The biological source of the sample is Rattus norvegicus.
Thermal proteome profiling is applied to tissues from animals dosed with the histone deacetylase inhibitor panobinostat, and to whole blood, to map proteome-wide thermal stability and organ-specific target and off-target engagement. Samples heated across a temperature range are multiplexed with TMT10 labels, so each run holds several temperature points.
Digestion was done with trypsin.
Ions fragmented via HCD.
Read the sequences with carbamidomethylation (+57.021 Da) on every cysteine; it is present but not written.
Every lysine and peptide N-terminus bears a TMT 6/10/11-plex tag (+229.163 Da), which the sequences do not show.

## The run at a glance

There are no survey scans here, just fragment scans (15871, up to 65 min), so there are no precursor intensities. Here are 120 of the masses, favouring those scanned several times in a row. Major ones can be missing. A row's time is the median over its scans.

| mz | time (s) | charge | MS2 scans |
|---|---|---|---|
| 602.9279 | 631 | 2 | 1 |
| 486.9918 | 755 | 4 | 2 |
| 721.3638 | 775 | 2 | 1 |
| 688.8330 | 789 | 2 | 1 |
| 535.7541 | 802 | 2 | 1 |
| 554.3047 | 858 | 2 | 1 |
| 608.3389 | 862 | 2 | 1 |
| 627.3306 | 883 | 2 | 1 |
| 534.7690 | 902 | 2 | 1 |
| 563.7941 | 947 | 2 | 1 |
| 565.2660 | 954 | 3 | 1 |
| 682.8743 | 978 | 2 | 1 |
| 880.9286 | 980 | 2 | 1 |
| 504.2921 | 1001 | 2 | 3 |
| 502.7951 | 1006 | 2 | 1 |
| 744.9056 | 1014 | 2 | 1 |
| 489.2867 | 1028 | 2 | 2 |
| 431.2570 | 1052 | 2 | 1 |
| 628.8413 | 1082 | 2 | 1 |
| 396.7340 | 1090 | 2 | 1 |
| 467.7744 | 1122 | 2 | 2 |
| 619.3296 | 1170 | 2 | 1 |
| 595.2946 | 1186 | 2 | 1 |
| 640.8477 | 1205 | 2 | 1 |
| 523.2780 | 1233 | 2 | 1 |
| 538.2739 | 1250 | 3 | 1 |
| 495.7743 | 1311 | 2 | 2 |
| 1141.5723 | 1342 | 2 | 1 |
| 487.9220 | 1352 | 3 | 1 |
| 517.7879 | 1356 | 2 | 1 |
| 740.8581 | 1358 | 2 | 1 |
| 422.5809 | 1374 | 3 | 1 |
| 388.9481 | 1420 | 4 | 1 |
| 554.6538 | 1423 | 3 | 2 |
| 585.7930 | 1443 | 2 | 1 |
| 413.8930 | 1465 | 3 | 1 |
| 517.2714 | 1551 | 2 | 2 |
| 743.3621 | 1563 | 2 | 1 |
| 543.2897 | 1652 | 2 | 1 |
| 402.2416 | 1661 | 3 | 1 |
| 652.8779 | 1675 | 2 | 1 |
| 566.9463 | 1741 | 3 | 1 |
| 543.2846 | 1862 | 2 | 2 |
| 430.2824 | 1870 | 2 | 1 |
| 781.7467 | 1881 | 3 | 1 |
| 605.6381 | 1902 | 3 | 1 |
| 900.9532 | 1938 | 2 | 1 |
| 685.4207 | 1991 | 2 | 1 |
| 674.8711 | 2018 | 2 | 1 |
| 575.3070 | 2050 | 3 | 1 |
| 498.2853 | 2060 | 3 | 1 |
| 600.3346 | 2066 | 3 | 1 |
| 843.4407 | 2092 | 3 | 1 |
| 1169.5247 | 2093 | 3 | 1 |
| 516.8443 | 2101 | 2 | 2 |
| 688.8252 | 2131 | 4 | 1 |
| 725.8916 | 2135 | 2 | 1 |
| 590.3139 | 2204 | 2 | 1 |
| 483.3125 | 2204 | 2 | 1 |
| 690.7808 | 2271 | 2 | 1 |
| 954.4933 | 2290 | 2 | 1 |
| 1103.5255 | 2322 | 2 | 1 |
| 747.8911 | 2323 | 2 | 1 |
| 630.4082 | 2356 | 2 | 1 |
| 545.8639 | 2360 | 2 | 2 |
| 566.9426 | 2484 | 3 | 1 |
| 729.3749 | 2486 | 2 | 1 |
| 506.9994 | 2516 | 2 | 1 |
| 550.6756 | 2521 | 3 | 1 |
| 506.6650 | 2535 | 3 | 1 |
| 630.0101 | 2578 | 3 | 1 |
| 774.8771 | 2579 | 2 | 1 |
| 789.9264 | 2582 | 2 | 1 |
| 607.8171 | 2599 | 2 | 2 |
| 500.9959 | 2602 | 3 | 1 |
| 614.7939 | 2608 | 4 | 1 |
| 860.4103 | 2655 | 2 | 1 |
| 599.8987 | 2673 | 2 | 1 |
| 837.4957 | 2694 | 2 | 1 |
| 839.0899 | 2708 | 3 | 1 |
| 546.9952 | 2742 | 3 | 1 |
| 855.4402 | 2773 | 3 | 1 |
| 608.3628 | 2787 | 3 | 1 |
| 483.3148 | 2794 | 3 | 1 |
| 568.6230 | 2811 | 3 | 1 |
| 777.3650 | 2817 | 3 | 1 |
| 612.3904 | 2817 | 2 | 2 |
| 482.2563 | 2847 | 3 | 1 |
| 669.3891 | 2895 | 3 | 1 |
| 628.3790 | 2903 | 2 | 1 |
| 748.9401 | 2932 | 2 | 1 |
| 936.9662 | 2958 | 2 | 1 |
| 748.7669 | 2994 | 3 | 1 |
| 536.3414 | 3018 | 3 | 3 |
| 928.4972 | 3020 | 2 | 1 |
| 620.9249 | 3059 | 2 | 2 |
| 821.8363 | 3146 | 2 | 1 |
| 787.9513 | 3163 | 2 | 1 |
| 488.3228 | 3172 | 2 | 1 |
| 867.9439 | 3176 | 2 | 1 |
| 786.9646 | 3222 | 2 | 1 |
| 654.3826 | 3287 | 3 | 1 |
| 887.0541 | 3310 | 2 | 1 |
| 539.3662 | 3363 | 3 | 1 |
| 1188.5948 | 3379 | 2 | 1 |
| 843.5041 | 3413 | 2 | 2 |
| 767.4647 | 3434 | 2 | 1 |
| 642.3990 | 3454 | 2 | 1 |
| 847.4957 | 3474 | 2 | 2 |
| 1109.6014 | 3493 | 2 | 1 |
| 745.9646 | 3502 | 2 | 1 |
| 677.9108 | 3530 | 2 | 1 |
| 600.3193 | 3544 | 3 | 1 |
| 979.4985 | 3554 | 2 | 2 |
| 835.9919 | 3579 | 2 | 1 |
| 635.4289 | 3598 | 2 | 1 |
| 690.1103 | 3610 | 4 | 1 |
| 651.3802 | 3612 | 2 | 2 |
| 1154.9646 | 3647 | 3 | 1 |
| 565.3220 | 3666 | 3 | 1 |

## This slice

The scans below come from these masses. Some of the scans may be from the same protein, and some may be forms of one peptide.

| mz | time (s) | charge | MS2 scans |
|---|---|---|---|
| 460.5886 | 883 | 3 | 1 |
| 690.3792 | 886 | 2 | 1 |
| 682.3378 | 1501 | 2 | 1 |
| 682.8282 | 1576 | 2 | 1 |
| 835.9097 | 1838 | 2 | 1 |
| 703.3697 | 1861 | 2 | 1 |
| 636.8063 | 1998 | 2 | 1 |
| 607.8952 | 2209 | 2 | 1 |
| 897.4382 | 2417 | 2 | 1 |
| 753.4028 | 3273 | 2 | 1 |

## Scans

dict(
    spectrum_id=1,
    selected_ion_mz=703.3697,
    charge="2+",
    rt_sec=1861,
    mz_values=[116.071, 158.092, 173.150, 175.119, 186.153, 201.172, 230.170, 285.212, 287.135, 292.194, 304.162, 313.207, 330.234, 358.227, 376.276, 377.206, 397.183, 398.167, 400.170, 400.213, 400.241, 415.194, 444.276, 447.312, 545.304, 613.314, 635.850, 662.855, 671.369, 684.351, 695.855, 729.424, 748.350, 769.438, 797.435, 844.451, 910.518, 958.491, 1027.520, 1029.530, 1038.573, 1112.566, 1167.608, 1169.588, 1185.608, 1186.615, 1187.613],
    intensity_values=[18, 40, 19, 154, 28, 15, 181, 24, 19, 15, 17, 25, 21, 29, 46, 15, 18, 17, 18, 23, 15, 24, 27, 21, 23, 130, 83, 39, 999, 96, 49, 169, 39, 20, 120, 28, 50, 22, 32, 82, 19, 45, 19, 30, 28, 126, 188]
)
Peak labels: 175.119 y1, 304.162 y2, 545.304 y4, 729.424 y6, 844.451 y7, 958.491 y8, 1029.530 y9, 377.206 b1, 748.350 b5, 158.092 y1-NH3, 287.135 y2-NH3, 415.194 y3-NH3, 613.314 b4-CH4SO, 684.351 b5-CH4SO, 797.435 b6-CH4SO, 910.518 b7-CH4SO, 1038.573 b8-CH4SO, 671.369 prec-CH4SO²⁺, 230.170 cleaved tag
Peptide candidates: {"M(+15.99)ANDAILQER": "very high, 99%"}

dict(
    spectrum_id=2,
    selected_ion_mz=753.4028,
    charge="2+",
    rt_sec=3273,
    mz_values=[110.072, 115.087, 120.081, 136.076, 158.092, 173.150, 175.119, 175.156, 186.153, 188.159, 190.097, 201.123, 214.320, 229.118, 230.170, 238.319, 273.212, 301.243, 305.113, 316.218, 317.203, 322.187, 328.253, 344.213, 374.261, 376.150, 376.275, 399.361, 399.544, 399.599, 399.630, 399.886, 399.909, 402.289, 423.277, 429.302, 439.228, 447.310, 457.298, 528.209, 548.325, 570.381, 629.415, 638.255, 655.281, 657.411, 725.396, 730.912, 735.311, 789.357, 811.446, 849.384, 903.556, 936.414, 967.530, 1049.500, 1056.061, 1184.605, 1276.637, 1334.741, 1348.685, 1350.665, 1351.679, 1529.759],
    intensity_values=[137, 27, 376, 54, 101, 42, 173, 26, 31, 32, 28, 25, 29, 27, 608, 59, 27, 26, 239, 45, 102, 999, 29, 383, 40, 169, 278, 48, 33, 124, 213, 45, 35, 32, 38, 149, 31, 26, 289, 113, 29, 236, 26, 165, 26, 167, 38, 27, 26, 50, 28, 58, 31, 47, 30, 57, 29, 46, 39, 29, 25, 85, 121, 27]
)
Peak labels: 175.119 y1, 322.187 y2, 655.281 y4, 849.384 y6, 936.414 y7, 1049.500 y8, 344.213 b1, 457.298 b2, 570.381 b3, 657.411 b4, 1184.605 b8, 158.092 y1-NH3, 638.255 y4-NH3, 735.311 y5-NH3, 316.218 a1, 429.302 a2, 629.415 a4, 201.123 internal-IS, 528.209 internal-PPW(+31.99)D, 120.081 imm F, 230.170 cleaved tag
Peptide candidates: {"NIISPPW(+31.99)DFR": "high, 90%"}

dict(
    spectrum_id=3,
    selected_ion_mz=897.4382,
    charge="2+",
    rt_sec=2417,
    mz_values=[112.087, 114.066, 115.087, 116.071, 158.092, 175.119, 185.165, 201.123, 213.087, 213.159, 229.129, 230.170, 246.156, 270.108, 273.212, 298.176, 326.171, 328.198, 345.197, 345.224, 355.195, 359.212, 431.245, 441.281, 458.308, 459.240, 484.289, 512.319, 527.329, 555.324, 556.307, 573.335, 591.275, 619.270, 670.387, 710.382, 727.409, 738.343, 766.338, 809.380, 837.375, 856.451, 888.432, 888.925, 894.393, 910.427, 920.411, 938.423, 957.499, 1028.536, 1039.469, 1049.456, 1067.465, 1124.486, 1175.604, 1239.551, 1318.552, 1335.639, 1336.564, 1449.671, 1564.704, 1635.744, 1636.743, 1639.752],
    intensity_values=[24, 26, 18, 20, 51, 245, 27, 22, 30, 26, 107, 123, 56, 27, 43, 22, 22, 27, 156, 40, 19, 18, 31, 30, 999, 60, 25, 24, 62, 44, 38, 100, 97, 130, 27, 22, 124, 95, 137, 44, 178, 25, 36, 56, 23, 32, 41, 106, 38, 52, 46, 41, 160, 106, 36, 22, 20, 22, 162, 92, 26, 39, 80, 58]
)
Peak labels: 175.119 y1, 246.156 y2, 345.224 y3, 458.308 y4, 573.335 y5, 670.387 y6, 727.409 y7, 856.451 y8, 957.499 y9, 1028.536 y10, 1175.604 y11, 1335.639 y12, 345.197 b1, 459.240 b2, 619.270 b3, 766.338 b4, 837.375 b5, 938.423 b6, 1067.465 b7, 1124.486 b8, 1336.564 b10, 158.092 y1-NH3, 229.129 y2-NH3, 328.198 y3-NH3, 441.281 y4-NH3, 556.307 y5-NH3, 710.382 y7-NH3, 920.411 b6-H2O, 1049.456 b7-H2O, 1318.552 b10-H2O, 431.245 a2, 591.275 a3, 738.343 a4, 809.380 a5, 910.427 a6, 1039.469 a7, 888.432 prec-H2O²⁺, 888.925 prec-NH3²⁺, 185.165 internal-LV-CO, 213.087 internal-PN(+0.98), 213.159 internal-LV, 270.108 internal-GPN(+0.98), 326.171 internal-PN(+0.98)L, 112.087 imm R-NH3, 230.170 cleaved tag
Peptide candidates: {"DNCFATEGPN(+0.98)LVAR": "very high, 99%"}

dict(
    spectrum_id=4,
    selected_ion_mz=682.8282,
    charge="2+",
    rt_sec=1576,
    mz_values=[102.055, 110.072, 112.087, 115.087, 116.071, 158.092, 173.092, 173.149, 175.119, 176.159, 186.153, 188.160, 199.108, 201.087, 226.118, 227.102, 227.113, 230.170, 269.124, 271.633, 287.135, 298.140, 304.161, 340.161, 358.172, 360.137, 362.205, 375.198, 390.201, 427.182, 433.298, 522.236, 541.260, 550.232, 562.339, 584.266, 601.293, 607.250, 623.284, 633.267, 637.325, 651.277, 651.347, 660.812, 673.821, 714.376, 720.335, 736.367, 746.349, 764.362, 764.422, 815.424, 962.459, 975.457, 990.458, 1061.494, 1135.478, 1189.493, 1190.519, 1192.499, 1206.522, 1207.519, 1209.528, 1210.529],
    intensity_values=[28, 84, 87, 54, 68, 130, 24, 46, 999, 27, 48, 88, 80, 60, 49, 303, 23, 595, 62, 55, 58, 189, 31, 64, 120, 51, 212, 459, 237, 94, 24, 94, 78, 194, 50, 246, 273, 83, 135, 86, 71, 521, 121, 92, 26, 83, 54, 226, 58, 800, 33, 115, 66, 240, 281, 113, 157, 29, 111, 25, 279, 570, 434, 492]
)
Peak labels: 175.119 y1, 304.161 y2, 375.198 y3, 601.293 y5, 714.376 y6, 815.424 y7, 975.457 y8, 390.201 b1, 550.232 b2, 651.277 b3, 764.362 b4, 990.458 b6, 1061.494 b7, 158.092 y1-NH3, 287.135 y2-NH3, 358.172 y3-NH3, 584.266 y5-NH3, 633.267 b3-H2O, 746.349 b4-H2O, 362.205 a1, 522.236 a2, 623.284 a3, 736.367 a4, 962.459 a6, 673.821 prec-H2O²⁺, 173.092 internal-EA-CO, 199.108 internal-PE-CO, 201.087 internal-EA, 227.102 internal-PE, 298.140 internal-PEA, 427.182 internal-PEAQ(+0.98), 102.055 imm E, 112.087 imm R-NH3, 230.170 cleaved tag
Peptide candidates: {"CCTLPEAQ(+0.98)R": "very high, 99%"}

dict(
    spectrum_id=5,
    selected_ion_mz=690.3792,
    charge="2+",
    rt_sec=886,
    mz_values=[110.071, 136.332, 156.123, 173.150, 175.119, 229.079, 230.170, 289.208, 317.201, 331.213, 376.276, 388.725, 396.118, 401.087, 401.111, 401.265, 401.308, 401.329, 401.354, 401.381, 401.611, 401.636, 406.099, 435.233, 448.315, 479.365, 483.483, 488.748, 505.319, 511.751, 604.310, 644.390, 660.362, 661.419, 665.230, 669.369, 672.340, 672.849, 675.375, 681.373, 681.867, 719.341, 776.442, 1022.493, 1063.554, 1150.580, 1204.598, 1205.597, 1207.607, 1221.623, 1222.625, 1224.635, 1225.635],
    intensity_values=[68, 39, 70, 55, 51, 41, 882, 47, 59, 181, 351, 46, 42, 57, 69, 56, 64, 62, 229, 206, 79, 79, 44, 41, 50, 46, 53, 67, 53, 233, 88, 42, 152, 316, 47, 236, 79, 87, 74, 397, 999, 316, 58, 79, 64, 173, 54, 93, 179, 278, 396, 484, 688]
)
Peak labels: 376.276 y1, 505.319 y2, 661.419 y3, 776.442 y4, 388.725 y4²⁺, 1063.554 y7, 317.201 b1, 604.310 b4, 719.341 b5, 644.390 y3-NH3, 289.208 a1, 681.373 prec-H2O²⁺, 681.867 prec-NH3²⁺, 230.170 cleaved tag
Peptide candidates: {"SASEDREK": "very high, 98%"}

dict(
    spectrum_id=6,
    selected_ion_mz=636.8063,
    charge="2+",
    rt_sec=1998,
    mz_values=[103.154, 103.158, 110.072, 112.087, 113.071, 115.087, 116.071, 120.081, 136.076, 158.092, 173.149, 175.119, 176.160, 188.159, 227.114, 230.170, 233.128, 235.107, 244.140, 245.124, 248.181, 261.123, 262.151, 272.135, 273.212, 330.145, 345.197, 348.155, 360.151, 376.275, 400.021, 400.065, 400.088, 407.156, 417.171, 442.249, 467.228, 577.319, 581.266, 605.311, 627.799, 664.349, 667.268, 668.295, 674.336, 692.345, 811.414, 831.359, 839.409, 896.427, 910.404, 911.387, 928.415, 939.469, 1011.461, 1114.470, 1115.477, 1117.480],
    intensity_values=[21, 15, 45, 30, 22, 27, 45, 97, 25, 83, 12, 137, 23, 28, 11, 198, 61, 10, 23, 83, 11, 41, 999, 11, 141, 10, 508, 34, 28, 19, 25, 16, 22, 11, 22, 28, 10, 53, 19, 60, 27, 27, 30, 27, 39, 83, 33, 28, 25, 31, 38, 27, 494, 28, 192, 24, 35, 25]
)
Peak labels: 175.119 y1, 262.151 y2, 581.266 y5, 668.295 y6, 831.359 y7, 928.415 y8, 345.197 b1, 442.249 b2, 605.311 b3, 692.345 b4, 839.409 b5, 896.427 b6, 1011.461 b7, 158.092 y1-NH3, 244.140 y2-H2O, 245.124 y2-NH3, 360.151 y3-NH3, 417.171 y4-NH3, 910.404 y8-H2O, 911.387 y8-NH3, 674.336 b4-H2O, 577.319 a3, 664.349 a4, 811.414 a5, 627.799 prec-H2O²⁺, 233.128 internal-PY-CO, 235.107 internal-SF, 261.123 internal-PY, 330.145 internal-PYS-H2O, 348.155 internal-PYS, 407.156 internal-SFGD, 667.268 internal-PYSFGD, 112.087 imm R-NH3, 120.081 imm F, 136.076 imm Y, 230.170 cleaved tag
Peptide candidates: {"DPYSFGDSR": "very high, 99%"}

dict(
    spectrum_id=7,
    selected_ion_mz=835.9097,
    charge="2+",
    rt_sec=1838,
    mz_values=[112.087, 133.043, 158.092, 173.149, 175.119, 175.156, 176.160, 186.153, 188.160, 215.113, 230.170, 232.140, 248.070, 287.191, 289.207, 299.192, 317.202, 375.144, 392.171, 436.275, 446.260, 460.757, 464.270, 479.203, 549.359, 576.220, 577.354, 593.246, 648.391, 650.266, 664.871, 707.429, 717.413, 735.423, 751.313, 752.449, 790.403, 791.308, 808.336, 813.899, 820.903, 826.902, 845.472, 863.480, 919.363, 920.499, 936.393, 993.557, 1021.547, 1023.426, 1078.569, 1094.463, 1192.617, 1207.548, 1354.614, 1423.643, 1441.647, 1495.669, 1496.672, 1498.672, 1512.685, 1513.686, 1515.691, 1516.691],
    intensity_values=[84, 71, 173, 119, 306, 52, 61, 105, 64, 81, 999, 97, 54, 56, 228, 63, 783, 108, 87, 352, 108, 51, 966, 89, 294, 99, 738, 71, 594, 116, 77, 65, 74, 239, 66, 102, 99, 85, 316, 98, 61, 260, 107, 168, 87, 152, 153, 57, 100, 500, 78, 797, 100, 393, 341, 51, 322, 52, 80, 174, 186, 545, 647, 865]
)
Peak labels: 175.119 y1, 232.140 y2, 392.171 y3, 479.203 y4, 593.246 y5, 650.266 y6, 751.313 y7, 808.336 y8, 936.393 y9, 1023.426 y10, 1094.463 y11, 1207.548 y12, 1354.614 y13, 317.202 b1, 464.270 b2, 577.354 b3, 648.391 b4, 735.423 b5, 863.480 b6, 920.499 b7, 1021.547 b8, 1078.569 b9, 1192.617 b10, 158.092 y1-NH3, 215.113 y2-NH3, 375.144 y3-NH3, 576.220 y5-NH3, 791.308 y8-NH3, 919.363 y9-NH3, 446.260 b2-H2O, 717.413 b5-H2O, 845.472 b6-H2O, 289.207 a1, 436.275 a2, 549.359 a3, 707.429 a5, 993.557 a8, 826.902 prec-H2O²⁺, 248.070 internal-SC, 112.087 imm R-NH3, 133.043 imm C(cam), 230.170 cleaved tag
Peptide candidates: {"SFIASQGTGNSCGR": "very high, 99%"}

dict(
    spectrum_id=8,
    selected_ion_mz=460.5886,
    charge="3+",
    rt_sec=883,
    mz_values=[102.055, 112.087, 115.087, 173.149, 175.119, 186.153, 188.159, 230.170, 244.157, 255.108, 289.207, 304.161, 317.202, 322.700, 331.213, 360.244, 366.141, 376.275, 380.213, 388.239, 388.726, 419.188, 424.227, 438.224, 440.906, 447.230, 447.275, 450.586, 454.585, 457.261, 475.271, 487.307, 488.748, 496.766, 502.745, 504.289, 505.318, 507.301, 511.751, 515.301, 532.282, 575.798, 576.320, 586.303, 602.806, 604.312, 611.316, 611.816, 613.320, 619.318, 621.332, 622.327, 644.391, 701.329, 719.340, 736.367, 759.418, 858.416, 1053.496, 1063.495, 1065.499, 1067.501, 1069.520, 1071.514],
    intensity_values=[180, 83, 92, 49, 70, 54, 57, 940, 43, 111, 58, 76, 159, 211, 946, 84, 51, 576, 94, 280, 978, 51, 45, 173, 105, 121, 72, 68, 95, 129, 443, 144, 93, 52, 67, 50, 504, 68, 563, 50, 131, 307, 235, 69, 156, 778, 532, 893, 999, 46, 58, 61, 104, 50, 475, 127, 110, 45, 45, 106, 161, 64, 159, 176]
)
Same neutral mass as scan 5, at another charge and at about the same time. Shared peaks include that scan's b1, b4, b5, y1, y2 and y4²⁺.
Peak labels: 376.275 y1, 505.318 y2, 331.213 y3²⁺, 388.726 y4²⁺, 496.766 y6²⁺, 532.282 y7²⁺, 317.202 b1, 388.239 b2, 475.271 b3, 604.312 b4, 719.340 b5, 438.224 b6²⁺, 502.745 b7²⁺, 487.307 y2-H2O, 244.157 y2-H2O²⁺, 644.391 y3-NH3, 322.700 y3-NH3²⁺, 759.418 y4-NH3, 380.213 y4-NH3²⁺, 457.261 b3-H2O, 586.303 b4-H2O, 701.329 b5-H2O, 858.416 b6-NH3, 289.207 a1, 360.244 a2, 447.275 a3, 576.320 a4, 454.585 prec-H2O³⁺, 102.055 imm E, 112.087 imm R-NH3, 230.170 cleaved tag
Peptide candidates: {"SASEDREK": "very high, 99%"}

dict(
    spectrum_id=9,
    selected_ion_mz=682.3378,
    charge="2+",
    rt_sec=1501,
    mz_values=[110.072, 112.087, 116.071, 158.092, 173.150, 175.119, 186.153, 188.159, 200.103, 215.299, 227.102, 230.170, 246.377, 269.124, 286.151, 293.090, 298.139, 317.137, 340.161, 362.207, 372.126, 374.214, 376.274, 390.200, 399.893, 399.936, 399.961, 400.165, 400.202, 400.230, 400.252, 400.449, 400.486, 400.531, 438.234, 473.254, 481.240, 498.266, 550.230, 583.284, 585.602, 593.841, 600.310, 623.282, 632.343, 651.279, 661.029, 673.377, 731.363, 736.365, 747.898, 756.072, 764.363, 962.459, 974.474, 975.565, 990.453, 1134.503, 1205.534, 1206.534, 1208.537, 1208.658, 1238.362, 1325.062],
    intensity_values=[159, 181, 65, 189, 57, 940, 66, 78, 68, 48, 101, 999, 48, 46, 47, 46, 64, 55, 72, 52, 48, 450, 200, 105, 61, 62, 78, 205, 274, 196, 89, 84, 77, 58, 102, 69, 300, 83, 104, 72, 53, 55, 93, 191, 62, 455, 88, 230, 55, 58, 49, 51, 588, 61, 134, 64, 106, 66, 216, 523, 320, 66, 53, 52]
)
Compared with scan 4, the neutral mass is about 0.98 Da lighter. Shared peaks include scan 4's b1, b2, b3, b4, b6 and y1. Moved by the same mass: that scan's y3 to 374.214, y5 to 600.310, y8 to 974.474.
Peak labels: 175.119 y1, 374.214 y3, 600.310 y5, 974.474 y8, 390.200 b1, 550.230 b2, 651.279 b3, 764.363 b4, 990.453 b6, 158.092 y1-NH3, 286.151 y2-NH3, 583.284 y5-NH3, 362.207 a1, 623.282 a3, 736.365 a4, 962.459 a6, 298.139 internal-PEA, 112.087 imm R-NH3, 230.170 cleaved tag
Peptide candidates: {"CCTLPEAQR": "very high, 99%"}

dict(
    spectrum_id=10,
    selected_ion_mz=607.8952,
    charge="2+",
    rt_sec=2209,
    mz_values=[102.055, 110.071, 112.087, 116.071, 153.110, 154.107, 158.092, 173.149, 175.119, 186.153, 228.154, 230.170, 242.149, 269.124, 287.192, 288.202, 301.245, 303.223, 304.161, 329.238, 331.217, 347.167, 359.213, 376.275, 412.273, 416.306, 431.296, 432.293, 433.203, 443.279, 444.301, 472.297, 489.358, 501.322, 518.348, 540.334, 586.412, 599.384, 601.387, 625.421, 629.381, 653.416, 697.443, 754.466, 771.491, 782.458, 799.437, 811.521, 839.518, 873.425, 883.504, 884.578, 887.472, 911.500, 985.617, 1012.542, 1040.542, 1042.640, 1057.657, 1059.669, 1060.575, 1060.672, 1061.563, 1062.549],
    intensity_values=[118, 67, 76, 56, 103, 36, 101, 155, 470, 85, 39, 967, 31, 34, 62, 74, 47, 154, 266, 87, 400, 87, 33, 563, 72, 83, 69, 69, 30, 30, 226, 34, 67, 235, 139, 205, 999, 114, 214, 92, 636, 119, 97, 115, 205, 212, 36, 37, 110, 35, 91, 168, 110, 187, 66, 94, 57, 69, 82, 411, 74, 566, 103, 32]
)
Peak labels: 376.275 y1, 489.358 y2, 586.412 y3, 771.491 y5, 884.578 y6, 331.217 b1, 444.301 b2, 501.322 b3, 629.381 b4, 839.518 b6, 697.443 y4-NH3, 754.466 y5-NH3, 303.223 a1, 416.306 a2, 601.387 a4, 811.521 a6, 599.384 prec-NH3²⁺, 230.170 cleaved tag
Peptide candidates: {"TLGQPIK": "very high, 99%"}

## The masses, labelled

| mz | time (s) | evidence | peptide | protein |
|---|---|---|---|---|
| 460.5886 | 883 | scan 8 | SASEDREK | Ap3b1 |
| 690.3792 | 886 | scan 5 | SASEDREK | Ap3b1 |
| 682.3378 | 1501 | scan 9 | CCTLPEAQR | Alb |
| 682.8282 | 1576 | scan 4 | CCTLPEAQ(+0.98)R | Alb |
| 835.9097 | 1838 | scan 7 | SFIASQGTGNSCGR | RCG60109 (A6HSN6) |
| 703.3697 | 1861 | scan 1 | M(+15.99)ANDAILQER | Ncoa5 |
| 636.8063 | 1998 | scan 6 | DPYSFGDSR | Ncoa5 |
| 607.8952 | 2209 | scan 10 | TLGQPIK | Hspa4 |
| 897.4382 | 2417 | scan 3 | DNCFATEGPN(+0.98)LVAR | Alb |
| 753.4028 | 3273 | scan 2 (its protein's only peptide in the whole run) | NIISPPW(+31.99)DFR | Cdc16 (rests on one peptide) |

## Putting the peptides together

- Scans 1 and 6: 2 peptides of Nuclear receptor coactivator 5 (Ncoa5, A0A8I6AHM9). These scans cover residues 22-30 and 323-332 of its 586 residues.
- Scans 3, 4 and 9: 2 peptides of Albumin (Alb, P02770). These scans cover residues 461-469 and 589-602 of its 608 residues.